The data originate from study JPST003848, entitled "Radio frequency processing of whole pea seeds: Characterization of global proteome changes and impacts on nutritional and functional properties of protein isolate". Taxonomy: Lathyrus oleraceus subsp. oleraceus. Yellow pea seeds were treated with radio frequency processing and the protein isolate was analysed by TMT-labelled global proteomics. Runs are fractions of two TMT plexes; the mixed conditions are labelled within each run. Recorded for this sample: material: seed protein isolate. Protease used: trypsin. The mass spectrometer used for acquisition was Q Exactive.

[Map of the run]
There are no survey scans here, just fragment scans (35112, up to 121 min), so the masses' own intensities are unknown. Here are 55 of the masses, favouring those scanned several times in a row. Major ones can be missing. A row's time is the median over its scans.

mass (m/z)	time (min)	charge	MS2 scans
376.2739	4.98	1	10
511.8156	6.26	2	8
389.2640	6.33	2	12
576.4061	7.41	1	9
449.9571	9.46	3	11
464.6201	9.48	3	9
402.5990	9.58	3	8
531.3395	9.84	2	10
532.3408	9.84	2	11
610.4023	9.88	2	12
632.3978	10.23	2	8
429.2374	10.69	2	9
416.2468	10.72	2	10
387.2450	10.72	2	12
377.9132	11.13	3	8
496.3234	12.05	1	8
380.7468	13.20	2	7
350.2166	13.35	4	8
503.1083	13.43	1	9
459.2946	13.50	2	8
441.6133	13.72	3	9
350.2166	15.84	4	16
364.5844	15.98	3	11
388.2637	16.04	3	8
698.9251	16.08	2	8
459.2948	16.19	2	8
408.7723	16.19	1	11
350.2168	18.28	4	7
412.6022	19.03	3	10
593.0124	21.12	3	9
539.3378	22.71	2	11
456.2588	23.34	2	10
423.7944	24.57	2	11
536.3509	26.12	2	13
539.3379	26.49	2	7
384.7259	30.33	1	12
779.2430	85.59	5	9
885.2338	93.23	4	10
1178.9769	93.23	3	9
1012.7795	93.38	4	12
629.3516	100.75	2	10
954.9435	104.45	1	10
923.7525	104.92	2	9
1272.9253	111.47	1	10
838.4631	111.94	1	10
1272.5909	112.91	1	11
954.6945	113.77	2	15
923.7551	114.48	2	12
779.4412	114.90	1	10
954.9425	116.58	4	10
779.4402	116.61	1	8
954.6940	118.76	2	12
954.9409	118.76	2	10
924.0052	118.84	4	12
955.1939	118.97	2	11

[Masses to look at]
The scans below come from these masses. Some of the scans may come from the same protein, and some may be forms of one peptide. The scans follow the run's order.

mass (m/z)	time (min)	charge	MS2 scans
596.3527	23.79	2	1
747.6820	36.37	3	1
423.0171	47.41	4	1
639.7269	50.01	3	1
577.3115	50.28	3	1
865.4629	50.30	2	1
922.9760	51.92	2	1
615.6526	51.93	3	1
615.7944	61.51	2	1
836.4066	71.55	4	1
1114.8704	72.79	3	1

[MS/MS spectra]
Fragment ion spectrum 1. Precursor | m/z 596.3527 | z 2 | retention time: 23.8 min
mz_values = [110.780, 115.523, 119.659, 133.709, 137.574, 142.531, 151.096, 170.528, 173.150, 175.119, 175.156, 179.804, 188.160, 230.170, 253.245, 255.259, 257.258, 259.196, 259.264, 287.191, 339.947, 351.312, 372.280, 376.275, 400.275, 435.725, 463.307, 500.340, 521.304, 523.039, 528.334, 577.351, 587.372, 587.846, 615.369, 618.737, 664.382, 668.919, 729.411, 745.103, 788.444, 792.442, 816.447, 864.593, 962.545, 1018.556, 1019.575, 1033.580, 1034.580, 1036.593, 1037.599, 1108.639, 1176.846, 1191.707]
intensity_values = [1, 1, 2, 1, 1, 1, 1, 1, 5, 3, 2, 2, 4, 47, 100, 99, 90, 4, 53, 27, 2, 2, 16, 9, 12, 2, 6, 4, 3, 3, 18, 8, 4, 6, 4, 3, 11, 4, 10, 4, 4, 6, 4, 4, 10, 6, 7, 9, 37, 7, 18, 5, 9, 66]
Top hit: [TMT6plex]-GIQSNSK[TMT6plex] (90%)
Source protein: Cupin type-1 domain-containing protein (KIW84_024656, A0A9D5BCZ9)
Peaks accounted for: {"376.275": "y1 +K[TMT6plex]", "463.307": "y2 +S", "577.351": "y3 +N", "664.382": "y4 +S", "792.442": "y5 +Q", "287.191": "b1 +[TMT6plex]-G", "400.275": "b2 +I", "528.334": "b3 +Q", "615.369": "b4 +S", "729.411": "b5 +N", "816.447": "b6 +S", "259.196": "a1", "372.280": "a2", "500.340": "a3", "587.372": "a4", "788.444": "a6", "587.846": "prec-NH3^2", "1191.707": "prec", "230.170": "cleaved tag"}

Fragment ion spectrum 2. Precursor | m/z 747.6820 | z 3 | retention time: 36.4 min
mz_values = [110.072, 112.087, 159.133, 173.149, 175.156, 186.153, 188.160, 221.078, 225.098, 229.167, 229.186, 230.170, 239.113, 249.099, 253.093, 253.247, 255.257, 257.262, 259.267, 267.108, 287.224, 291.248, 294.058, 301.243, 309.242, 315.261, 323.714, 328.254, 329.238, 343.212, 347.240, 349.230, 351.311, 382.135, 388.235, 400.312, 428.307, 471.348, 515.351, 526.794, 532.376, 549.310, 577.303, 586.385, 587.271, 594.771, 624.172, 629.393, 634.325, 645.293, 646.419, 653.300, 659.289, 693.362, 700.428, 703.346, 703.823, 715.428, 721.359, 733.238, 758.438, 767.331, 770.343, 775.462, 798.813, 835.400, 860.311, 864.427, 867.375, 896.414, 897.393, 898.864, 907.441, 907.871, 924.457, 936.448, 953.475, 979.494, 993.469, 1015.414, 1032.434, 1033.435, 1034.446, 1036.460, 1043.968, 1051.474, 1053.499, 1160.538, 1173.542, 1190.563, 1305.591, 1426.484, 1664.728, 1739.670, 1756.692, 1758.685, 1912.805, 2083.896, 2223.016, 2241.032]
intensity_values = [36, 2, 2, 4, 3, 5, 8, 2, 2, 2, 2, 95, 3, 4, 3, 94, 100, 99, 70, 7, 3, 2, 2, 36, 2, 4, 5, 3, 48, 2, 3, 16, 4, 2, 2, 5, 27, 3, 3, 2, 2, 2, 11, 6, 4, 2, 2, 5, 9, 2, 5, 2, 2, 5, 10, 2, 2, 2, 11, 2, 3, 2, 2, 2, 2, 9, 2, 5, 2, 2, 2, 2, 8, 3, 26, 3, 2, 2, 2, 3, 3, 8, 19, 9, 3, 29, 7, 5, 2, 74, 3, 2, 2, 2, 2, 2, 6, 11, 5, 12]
Top hit: [+229.1629]-VVC[+45.9877]GSNTDHEC[+45.9877]ENK[+229.1629]R (90%)
Source protein: Cupin type-1 domain-containing protein (KIW84_024656, A0A9D5BCZ9)
Peaks accounted for: {"532.376": "y2 +K[+229.1629]R", "646.419": "y3 +N", "323.714": "y3^2", "775.462": "y4 +E", "388.235": "y4^2", "924.457": "y5 +C[+45.9877]", "1053.499": "y6 +E", "1190.563": "y7 +H", "1305.591": "y8 +D", "653.300": "y8^2", "703.823": "y9^2 +T", "1664.728": "y12 +GSN", "1912.805": "y14 +VC[+45.9877]", "329.238": "b1 +[+229.1629]-V", "428.307": "b2 +V", "577.303": "b3 +C[+45.9877]", "634.325": "b4 +G", "721.359": "b5 +S", "835.400": "b6 +N", "936.448": "b7 +T", "1051.474": "b8 +D", "594.771": "b9^2 +H", "659.289": "b10^2 +E", "515.351": "y2-NH3", "629.393": "y3-NH3", "758.438": "y4-NH3", "907.441": "y5-NH3", "1173.542": "y7-NH3", "587.271": "y7-NH3^2", "703.346": "b5-H2O", "1034.446": "b8-NH3", "301.243": "a1", "400.312": "a2", "549.310": "a3", "693.362": "a5", "2241.032": "prec", "294.058": "internal-C[+45.9877]GS", "382.135": "internal-DHE", "110.072": "immonium H", "112.087": "immonium R-NH3", "230.170": "cleaved tag"}

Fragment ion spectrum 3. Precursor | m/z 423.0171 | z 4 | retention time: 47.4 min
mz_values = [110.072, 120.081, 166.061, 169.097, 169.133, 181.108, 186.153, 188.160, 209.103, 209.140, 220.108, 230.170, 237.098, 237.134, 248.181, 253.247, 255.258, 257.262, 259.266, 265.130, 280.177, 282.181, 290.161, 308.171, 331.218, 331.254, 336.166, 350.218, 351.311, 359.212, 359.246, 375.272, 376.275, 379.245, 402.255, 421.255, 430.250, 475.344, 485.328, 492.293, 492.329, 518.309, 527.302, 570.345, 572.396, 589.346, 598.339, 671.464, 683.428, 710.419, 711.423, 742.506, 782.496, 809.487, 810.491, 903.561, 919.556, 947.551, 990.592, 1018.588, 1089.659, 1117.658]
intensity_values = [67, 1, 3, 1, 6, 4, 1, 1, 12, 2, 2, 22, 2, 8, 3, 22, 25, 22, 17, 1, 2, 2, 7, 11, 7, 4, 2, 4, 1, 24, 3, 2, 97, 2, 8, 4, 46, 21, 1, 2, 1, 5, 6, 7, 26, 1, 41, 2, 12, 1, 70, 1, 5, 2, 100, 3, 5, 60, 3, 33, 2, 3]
Top hit: [TMT6plex]-EAPAIVHAVPVK[TMT6plex] (99%)
Source protein: Cupin type-1 domain-containing protein (KIW84_024656, A0A9D5BCZ9)
Peaks accounted for: {"376.275": "y1 +K[TMT6plex]", "475.344": "y2 +V", "572.396": "y3 +P", "671.464": "y4 +V", "742.506": "y5 +A", "359.212": "b1 +[TMT6plex]-E", "430.250": "b2 +A", "527.302": "b3 +P", "598.339": "b4 +A", "711.423": "b5 +I", "810.491": "b6 +V", "947.551": "b7 +H", "1018.588": "b8 +A", "1117.658": "b9 +V", "359.246": "y1-NH3", "331.218": "a1", "402.255": "a2", "570.345": "a4", "683.428": "a5", "782.496": "a6", "919.556": "a7", "990.592": "a8", "1089.659": "a9", "169.097": "internal-AP", "181.108": "internal-HA-CO", "209.103": "internal-HA", "209.140": "internal-VH-CO", "237.134": "internal-VH", "282.181": "internal-PAI", "308.171": "internal-VHA", "350.218": "internal-IVH", "421.255": "internal-AIVH", "518.309": "internal-PAIVH", "589.346": "internal-PAIVHA", "110.072": "immonium H", "230.170": "cleaved tag"}

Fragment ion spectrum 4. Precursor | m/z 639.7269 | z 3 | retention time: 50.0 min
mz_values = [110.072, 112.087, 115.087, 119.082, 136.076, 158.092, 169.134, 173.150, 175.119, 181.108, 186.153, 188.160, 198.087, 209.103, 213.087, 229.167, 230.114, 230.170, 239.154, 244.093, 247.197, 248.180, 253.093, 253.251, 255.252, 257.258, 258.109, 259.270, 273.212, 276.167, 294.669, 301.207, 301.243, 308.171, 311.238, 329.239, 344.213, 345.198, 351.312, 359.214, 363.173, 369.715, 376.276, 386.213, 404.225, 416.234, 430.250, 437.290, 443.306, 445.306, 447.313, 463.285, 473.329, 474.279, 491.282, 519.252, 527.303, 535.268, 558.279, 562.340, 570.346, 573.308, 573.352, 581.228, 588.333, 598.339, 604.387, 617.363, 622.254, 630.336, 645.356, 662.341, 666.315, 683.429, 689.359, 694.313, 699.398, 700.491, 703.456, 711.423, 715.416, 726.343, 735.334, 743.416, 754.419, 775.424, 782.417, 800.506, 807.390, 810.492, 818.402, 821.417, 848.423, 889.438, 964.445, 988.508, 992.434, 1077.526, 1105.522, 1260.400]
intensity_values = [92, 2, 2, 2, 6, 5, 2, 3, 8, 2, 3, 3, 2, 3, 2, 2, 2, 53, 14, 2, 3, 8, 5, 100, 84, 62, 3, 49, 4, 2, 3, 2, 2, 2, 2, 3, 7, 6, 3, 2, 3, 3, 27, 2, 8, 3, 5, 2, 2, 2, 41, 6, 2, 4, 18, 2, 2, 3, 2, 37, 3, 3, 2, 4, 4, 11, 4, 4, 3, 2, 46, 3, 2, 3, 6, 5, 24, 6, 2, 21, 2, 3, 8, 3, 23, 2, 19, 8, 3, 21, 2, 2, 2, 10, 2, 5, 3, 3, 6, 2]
Relative to scan 3, the neutral mass is about 228.12 Da heavier. Recurring here: scan 3's b1, b2, b3, b4, b5, b6 and y1. Shifted by that mass: scan 3's y2 to 703.456 (y3 here), y3 to 800.506 (y4 here).
Top hit: [TMT6plex]-EAPAIVHAVPVK[Succinyl]K[TMT6plex] (75%); else other (25%)
Source protein: Cupin type-1 domain-containing protein (KIW84_024656, A0A9D5BCZ9), if the peptide is right
Peaks accounted for: {"376.276": "y1 +K[TMT6plex]", "604.387": "y2 +K[Succinyl]", "703.456": "y3 +V", "800.506": "y4 +P", "359.214": "b1 +[TMT6plex]-E", "430.250": "b2 +A", "527.303": "b3 +P", "598.339": "b4 +A", "711.423": "b5 +I", "810.492": "b6 +V", "474.279": "b7^2 +H", "570.346": "a4", "683.429": "a5", "110.072": "immonium H", "230.170": "cleaved tag"}

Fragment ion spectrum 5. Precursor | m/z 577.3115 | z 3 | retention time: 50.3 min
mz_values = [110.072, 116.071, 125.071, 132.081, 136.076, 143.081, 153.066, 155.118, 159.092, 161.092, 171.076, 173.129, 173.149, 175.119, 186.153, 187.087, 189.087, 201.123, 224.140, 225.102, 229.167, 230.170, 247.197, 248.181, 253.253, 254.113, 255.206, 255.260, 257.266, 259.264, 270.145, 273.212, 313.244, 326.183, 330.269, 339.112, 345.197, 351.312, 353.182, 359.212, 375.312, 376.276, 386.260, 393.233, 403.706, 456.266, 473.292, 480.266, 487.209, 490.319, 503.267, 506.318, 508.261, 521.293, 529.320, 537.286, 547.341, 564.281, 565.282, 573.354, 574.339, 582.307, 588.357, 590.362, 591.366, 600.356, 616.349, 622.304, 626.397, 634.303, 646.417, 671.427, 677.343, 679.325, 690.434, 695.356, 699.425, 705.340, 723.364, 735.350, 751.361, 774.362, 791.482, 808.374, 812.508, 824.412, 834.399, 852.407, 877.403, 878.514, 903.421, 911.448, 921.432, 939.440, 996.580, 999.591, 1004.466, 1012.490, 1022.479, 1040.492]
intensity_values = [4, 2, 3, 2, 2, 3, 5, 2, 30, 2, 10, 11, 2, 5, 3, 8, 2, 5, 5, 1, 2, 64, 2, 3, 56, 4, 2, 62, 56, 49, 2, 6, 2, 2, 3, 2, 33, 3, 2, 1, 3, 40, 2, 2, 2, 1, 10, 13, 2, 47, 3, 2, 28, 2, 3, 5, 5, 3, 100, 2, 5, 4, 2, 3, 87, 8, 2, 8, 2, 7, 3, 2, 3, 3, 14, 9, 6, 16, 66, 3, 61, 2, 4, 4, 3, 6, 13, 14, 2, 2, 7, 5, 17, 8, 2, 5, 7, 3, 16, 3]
Top hit: [TMT6plex]-DYGWTSTVTNK[TMT6plex] (99%)
Source protein: Cupin type-1 domain-containing protein (KIW84_024656, A0A9D5BCZ9)
Peaks accounted for: {"376.276": "y1 +K[TMT6plex]", "490.319": "y2 +N", "591.366": "y3 +T", "690.434": "y4 +V", "791.482": "y5 +T", "878.514": "y6 +S", "345.197": "b1 +[TMT6plex]-D", "508.261": "b2 +Y", "565.282": "b3 +G", "751.361": "b4 +W", "852.407": "b5 +T", "939.440": "b6 +S", "1040.492": "b7 +T", "473.292": "y2-NH3", "573.354": "y3-H2O", "574.339": "y3-NH3", "834.399": "b5-H2O", "921.432": "b6-H2O", "1022.479": "b7-H2O", "480.266": "a2", "537.286": "a3", "723.364": "a4", "824.412": "a5", "911.448": "a6", "1012.490": "a7", "161.092": "internal-TS-CO", "171.076": "internal-TS-H2O", "173.129": "internal-TV-CO", "189.087": "internal-TS", "201.123": "internal-TV", "136.076": "immonium Y", "159.092": "immonium W", "230.170": "cleaved tag"}

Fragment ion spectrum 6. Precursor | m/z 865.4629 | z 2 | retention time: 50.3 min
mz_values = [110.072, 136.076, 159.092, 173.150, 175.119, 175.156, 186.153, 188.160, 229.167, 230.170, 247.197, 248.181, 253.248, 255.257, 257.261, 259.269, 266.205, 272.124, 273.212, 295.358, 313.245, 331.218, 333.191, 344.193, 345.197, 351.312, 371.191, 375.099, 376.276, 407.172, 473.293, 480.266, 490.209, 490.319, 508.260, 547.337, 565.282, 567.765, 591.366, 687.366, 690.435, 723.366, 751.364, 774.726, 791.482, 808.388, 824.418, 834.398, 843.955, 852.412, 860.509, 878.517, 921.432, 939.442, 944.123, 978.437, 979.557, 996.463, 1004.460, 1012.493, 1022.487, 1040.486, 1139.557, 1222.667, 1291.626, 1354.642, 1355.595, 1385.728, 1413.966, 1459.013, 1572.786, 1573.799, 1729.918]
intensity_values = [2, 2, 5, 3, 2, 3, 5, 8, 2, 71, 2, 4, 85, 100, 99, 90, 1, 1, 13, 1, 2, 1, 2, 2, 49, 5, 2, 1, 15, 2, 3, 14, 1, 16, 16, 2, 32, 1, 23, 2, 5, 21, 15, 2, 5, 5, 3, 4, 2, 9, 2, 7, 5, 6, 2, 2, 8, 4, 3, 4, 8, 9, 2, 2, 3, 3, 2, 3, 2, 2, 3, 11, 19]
Same neutral mass as scan 5, in a different charge state and at about the same time. The peaks in common include scan 5's b6, b7, y1, y2, y3, y4, y5 and y6.
Top hit: [TMT6plex]-DYGWTSTVTNK[TMT6plex] (99%)
Source protein: Cupin type-1 domain-containing protein (KIW84_024656, A0A9D5BCZ9)
Peaks accounted for: {"376.276": "y1 +K[TMT6plex]", "490.319": "y2 +N", "591.366": "y3 +T", "690.435": "y4 +V", "791.482": "y5 +T", "878.517": "y6 +S", "979.557": "y7 +T", "1222.667": "y9 +GW", "1385.728": "y10 +Y", "345.197": "b1 +[TMT6plex]-D", "508.260": "b2 +Y", "565.282": "b3 +G", "751.364": "b4 +W", "852.412": "b5 +T", "939.442": "b6 +S", "1040.486": "b7 +T", "1139.557": "b8 +V", "1354.642": "b10 +TN", "473.293": "y2-NH3", "860.509": "y6-H2O", "834.398": "b5-H2O", "921.432": "b6-H2O", "1022.487": "b7-H2O", "480.266": "a2", "723.366": "a4", "824.418": "a5", "1012.493": "a7", "1729.918": "prec", "407.172": "internal-YGW", "136.076": "immonium Y", "159.092": "immonium W", "230.170": "cleaved tag"}

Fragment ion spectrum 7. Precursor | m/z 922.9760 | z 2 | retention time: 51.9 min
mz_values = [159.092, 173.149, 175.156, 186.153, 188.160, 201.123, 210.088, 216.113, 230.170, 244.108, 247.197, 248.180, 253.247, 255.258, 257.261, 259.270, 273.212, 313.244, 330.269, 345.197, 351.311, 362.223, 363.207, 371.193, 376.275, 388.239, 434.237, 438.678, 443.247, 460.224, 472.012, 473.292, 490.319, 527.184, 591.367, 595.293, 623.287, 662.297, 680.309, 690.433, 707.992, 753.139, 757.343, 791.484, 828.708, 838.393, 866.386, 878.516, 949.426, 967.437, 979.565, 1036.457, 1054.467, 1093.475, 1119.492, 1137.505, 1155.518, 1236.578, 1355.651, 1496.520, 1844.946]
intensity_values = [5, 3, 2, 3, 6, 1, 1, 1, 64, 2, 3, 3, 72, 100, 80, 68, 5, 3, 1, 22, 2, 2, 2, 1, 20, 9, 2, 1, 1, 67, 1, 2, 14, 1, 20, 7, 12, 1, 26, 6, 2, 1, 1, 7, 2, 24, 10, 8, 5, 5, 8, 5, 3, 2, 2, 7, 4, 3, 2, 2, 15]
Compared with scan 5, the neutral mass is about 115.02 Da heavier. Shared peaks include scan 5's b1, y1, y2, y3, y4, y5 and y6. Moved by the same mass: that scan's b2 to 623.287 (b3 here), b3 to 680.309 (b4 here), b4 to 866.386 (b5 here), b5 to 967.437 (b6 here), b6 to 1054.467 (b7 here).
Top hit: [TMT6plex]-DDYGWTSTVTNK[TMT6plex] (99%)
Source protein: Cupin type-1 domain-containing protein (KIW84_024656, A0A9D5BCZ9)
Peaks accounted for: {"376.275": "y1 +K[TMT6plex]", "490.319": "y2 +N", "591.367": "y3 +T", "690.433": "y4 +V", "791.484": "y5 +T", "878.516": "y6 +S", "979.565": "y7 +T", "345.197": "b1 +[TMT6plex]-D", "460.224": "b2 +D", "623.287": "b3 +Y", "680.309": "b4 +G", "866.386": "b5 +W", "967.437": "b6 +T", "1054.467": "b7 +S", "1155.518": "b8 +T", "473.292": "y2-NH3", "662.297": "b4-H2O", "949.426": "b6-H2O", "1036.457": "b7-H2O", "1137.505": "b8-H2O", "1236.578": "b9-H2O", "595.293": "a3", "838.393": "a5", "1844.946": "prec", "159.092": "immonium W", "230.170": "cleaved tag"}

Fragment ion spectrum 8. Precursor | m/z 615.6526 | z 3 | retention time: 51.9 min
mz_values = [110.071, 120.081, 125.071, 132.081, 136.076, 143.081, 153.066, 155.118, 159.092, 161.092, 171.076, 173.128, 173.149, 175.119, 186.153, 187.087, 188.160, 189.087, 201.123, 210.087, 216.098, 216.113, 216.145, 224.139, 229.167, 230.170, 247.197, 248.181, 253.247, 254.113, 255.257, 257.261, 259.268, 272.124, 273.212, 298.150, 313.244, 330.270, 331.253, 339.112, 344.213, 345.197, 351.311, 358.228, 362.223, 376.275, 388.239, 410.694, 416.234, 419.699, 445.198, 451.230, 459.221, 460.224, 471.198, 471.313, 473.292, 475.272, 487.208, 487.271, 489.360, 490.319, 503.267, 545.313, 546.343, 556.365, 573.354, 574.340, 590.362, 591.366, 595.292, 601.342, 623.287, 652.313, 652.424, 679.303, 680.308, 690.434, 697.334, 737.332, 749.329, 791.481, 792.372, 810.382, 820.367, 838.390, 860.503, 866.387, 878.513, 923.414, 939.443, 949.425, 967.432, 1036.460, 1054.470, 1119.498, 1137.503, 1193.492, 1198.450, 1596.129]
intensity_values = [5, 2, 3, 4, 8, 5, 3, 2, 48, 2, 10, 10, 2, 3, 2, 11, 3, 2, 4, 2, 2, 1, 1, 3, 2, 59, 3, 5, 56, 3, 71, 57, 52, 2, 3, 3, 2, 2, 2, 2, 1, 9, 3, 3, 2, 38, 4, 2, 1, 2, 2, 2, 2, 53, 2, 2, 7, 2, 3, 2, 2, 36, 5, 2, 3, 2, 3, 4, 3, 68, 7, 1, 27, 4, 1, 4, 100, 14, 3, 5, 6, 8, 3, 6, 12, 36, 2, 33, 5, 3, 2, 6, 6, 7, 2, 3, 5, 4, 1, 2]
The same neutral mass as scan 7, at another charge and at about the same time. Recurring here: that scan's b6, b7, y1, y2, y3, y4, y5 and y6.
Top hit: [TMT6plex]-DDYGWTSTVTNK[TMT6plex] (99%)
Source protein: Cupin type-1 domain-containing protein (KIW84_024656, A0A9D5BCZ9)
Peaks accounted for: {"376.275": "y1 +K[TMT6plex]", "490.319": "y2 +N", "591.366": "y3 +T", "690.434": "y4 +V", "791.481": "y5 +T", "878.513": "y6 +S", "345.197": "b1 +[TMT6plex]-D", "460.224": "b2 +D", "623.287": "b3 +Y", "680.308": "b4 +G", "866.387": "b5 +W", "967.432": "b6 +T", "1054.470": "b7 +S", "473.292": "y2-NH3", "573.354": "y3-H2O", "574.340": "y3-NH3", "860.503": "y6-H2O", "949.425": "b6-H2O", "1036.460": "b7-H2O", "1137.503": "b8-H2O", "595.292": "a3", "652.313": "a4", "838.390": "a5", "939.443": "a6", "161.092": "internal-TS-CO", "171.076": "internal-TS-H2O", "173.128": "internal-TV-CO", "189.087": "internal-TS", "201.123": "internal-TV", "216.098": "internal-TN", "136.076": "immonium Y", "159.092": "immonium W", "230.170": "cleaved tag"}

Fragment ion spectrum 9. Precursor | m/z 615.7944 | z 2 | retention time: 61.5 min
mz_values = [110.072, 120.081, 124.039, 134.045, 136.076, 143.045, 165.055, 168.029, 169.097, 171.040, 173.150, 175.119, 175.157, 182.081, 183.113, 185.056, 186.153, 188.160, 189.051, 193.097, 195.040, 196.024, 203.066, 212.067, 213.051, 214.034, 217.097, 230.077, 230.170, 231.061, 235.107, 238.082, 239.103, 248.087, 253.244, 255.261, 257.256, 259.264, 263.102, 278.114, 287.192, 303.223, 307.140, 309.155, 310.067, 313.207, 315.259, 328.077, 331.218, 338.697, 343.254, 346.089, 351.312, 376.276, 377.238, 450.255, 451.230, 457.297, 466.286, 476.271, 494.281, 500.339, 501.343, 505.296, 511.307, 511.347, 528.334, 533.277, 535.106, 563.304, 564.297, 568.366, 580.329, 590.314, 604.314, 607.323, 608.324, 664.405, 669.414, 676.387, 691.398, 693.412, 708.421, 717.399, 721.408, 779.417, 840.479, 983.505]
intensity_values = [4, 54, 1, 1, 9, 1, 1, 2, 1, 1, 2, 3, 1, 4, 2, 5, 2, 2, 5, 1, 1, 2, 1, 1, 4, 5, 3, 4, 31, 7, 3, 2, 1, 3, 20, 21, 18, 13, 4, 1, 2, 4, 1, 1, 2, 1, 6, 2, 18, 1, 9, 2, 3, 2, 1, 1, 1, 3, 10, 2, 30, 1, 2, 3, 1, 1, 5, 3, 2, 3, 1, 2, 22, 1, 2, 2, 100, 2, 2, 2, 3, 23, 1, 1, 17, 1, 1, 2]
Top hit: [TMT6plex]-TYNIFDND (98%)
Source protein: Cupin type-1 domain-containing protein (KIW84_024656, A0A9D5BCZ9)
Peaks accounted for: {"134.045": "y1 +D", "248.087": "y2 +N", "331.218": "b1 +[TMT6plex]-T", "494.281": "b2 +Y", "608.324": "b3 +N", "721.408": "b4 +I", "983.505": "b6 +FD", "230.077": "y2-H2O", "231.061": "y2-NH3", "346.089": "y3-NH3", "476.271": "b2-H2O", "590.314": "b3-H2O", "303.223": "a1", "466.286": "a2", "580.329": "a3", "693.412": "a4", "235.107": "internal-FD-CO", "263.102": "internal-FD", "278.114": "internal-YN", "120.081": "immonium F", "136.076": "immonium Y", "230.170": "cleaved tag"}

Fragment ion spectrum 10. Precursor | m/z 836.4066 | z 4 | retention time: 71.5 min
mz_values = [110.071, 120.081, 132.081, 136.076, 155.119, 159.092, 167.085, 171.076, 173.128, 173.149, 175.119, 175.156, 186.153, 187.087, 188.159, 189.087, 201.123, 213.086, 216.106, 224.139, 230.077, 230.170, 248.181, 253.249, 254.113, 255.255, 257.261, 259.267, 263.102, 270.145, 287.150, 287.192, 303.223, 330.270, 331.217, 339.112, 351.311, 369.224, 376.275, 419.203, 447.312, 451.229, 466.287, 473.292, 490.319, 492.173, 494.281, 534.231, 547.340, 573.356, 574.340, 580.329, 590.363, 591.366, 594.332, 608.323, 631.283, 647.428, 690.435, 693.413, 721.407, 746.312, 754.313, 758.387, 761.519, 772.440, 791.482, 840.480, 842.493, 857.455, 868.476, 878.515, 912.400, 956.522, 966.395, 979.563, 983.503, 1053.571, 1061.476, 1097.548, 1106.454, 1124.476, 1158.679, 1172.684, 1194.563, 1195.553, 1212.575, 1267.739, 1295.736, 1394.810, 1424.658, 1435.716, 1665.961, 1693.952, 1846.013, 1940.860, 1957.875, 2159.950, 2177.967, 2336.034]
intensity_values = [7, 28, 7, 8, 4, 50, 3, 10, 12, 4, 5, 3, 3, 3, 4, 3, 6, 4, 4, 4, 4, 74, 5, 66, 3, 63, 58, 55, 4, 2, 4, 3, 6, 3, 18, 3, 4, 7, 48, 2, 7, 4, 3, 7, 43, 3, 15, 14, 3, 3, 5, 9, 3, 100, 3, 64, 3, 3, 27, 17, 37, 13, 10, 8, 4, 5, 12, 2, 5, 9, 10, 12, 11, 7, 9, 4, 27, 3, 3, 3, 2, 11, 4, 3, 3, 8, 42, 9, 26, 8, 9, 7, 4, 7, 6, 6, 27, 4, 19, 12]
Against scan 7, the neutral mass is about 1497.66 Da heavier. Recurring here: scan 7's y1, y2, y3, y4, y5, y6 and y7. Shifted by that mass: that scan's b2 to 1957.875 (b14 here), b4 to 2177.967 (b16 here).
Top hit: [TMT6plex]-TYNIFDNDPDFRDDYGWTSTVTNK[TMT6plex] (99%)
Source protein: Cupin type-1 domain-containing protein (KIW84_024656, A0A9D5BCZ9)
Peaks accounted for: {"376.275": "y1 +K[TMT6plex]", "490.319": "y2 +N", "591.366": "y3 +T", "690.435": "y4 +V", "791.482": "y5 +T", "878.515": "y6 +S", "979.563": "y7 +T", "331.217": "b1 +[TMT6plex]-T", "494.281": "b2 +Y", "608.323": "b3 +N", "721.407": "b4 +I", "868.476": "b5 +F", "983.503": "b6 +D", "1097.548": "b7 +N", "1212.575": "b8 +D", "1424.658": "b10 +PD", "1957.875": "b14", "2177.967": "b16 +YG", "473.292": "y2-NH3", "573.356": "y3-H2O", "574.340": "y3-NH3", "1194.563": "b8-H2O", "1195.553": "b8-NH3", "1940.860": "b14-NH3", "2159.950": "b16-H2O", "303.223": "a1", "466.287": "a2", "580.329": "a3", "693.413": "a4", "840.480": "a5", "171.076": "internal-TS-H2O", "173.128": "internal-TV-CO", "189.087": "internal-TS", "201.123": "internal-TV", "213.086": "internal-DP", "230.077": "internal-DN", "263.102": "internal-FD", "419.203": "internal-DFR", "492.173": "internal-FDND", "534.231": "internal-DFRD", "631.283": "internal-PDFRD", "746.312": "internal-PDFRDD", "120.081": "immonium F", "136.076": "immonium Y", "159.092": "immonium W", "230.170": "cleaved tag"}

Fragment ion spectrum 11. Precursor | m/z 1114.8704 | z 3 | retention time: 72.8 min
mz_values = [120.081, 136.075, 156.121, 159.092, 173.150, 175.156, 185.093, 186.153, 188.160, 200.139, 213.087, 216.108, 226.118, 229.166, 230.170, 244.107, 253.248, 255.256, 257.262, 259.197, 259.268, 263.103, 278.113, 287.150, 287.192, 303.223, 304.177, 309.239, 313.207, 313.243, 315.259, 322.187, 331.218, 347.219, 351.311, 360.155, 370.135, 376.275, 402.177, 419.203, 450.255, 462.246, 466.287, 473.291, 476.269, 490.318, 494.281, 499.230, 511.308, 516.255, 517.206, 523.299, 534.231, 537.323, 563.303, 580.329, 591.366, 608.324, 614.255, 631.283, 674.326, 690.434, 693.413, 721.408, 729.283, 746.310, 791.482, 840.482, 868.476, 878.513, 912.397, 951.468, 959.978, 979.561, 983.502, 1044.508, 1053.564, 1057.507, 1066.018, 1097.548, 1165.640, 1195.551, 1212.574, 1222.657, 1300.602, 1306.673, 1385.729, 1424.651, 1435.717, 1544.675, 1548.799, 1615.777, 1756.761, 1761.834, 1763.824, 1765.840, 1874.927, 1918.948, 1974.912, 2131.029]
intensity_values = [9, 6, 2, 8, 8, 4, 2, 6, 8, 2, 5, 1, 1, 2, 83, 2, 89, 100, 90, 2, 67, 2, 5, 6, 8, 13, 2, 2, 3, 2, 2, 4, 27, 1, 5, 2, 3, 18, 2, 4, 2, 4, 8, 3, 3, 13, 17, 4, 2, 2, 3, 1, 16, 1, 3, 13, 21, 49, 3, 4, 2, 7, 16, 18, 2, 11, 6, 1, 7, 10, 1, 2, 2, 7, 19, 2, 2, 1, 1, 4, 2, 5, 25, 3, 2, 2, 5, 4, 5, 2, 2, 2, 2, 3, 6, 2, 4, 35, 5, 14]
Same neutral mass as scan 10, in a different charge state. The peaks in common include that scan's b10, y1, y2, y3, y4, y5, y6 and y7.
Top hit: [TMT6plex]-TYNIFDNDPDFRDDYGWTSTVTNK[TMT6plex] (99%)
Source protein: Cupin type-1 domain-containing protein (KIW84_024656, A0A9D5BCZ9)
Peaks accounted for: {"376.275": "y1 +K[TMT6plex]", "490.318": "y2 +N", "591.366": "y3 +T", "690.434": "y4 +V", "791.482": "y5 +T", "878.513": "y6 +S", "979.561": "y7 +T", "1165.640": "y8 +W", "1222.657": "y9 +G", "1385.729": "y10 +Y", "1615.777": "y12 +DD", "1918.948": "y14 +FR", "959.978": "y14^2", "2131.029": "y16 +PD", "1066.018": "y16^2", "331.218": "b1 +[TMT6plex]-T", "494.281": "b2 +Y", "608.324": "b3 +N", "721.408": "b4 +I", "868.476": "b5 +F", "983.502": "b6 +D", "1097.548": "b7 +N", "1212.574": "b8 +D", "1424.651": "b10 +PD", "473.291": "y2-NH3", "951.468": "y14-NH3^2", "1057.507": "y16-NH3^2", "476.269": "b2-H2O", "1195.551": "b8-NH3", "303.223": "a1", "466.287": "a2", "580.329": "a3", "693.413": "a4", "840.482": "a5", "360.155": "internal-PDF", "419.203": "internal-DFR", "516.255": "internal-PDFR", "534.231": "internal-DFRD", "631.283": "internal-PDFRD", "746.310": "internal-PDFRDD", "120.081": "immonium F", "136.075": "immonium Y", "159.092": "immonium W", "230.170": "cleaved tag"}

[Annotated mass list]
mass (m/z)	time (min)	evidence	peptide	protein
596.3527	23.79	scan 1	[TMT6plex]-GIQSNSK[TMT6plex]	Cupin type-1 domain-containing protein (A0A9D5BCZ9)
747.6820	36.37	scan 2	[+229.1629]-VVC[+45.9877]GSNTDHEC[+45.9877]ENK[+229.1629]R	Cupin type-1 domain-containing protein (A0A9D5BCZ9)
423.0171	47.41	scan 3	[TMT6plex]-EAPAIVHAVPVK[TMT6plex]	Cupin type-1 domain-containing protein (A0A9D5BCZ9)
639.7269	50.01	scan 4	[TMT6plex]-EAPAIVHAVPVK[Succinyl]K[TMT6plex] (uncertain)	Cupin type-1 domain-containing protein (A0A9D5BCZ9), if the peptide is right
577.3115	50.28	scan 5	[TMT6plex]-DYGWTSTVTNK[TMT6plex]	Cupin type-1 domain-containing protein (A0A9D5BCZ9)
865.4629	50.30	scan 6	[TMT6plex]-DYGWTSTVTNK[TMT6plex]	Cupin type-1 domain-containing protein (A0A9D5BCZ9)
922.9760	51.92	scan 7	[TMT6plex]-DDYGWTSTVTNK[TMT6plex]	Cupin type-1 domain-containing protein (A0A9D5BCZ9)
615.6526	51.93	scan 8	[TMT6plex]-DDYGWTSTVTNK[TMT6plex]	Cupin type-1 domain-containing protein (A0A9D5BCZ9)
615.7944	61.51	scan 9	[TMT6plex]-TYNIFDND	Cupin type-1 domain-containing protein (A0A9D5BCZ9)
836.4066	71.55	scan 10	[TMT6plex]-TYNIFDNDPDFRDDYGWTSTVTNK[TMT6plex]	Cupin type-1 domain-containing protein (A0A9D5BCZ9)
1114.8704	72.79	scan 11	[TMT6plex]-TYNIFDNDPDFRDDYGWTSTVTNK[TMT6plex]	Cupin type-1 domain-containing protein (A0A9D5BCZ9)

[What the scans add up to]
- Scans 1, 2, 3, 5, 6, 7, 8, 9, 10 and 11: 7 peptides of Cupin type-1 domain-containing protein (KIW84_024656, A0A9D5BCZ9). These scans cover residues 205-216, 234-240, 244-267 and 313-327 of its 822 residues. Scan 4 may belong here too.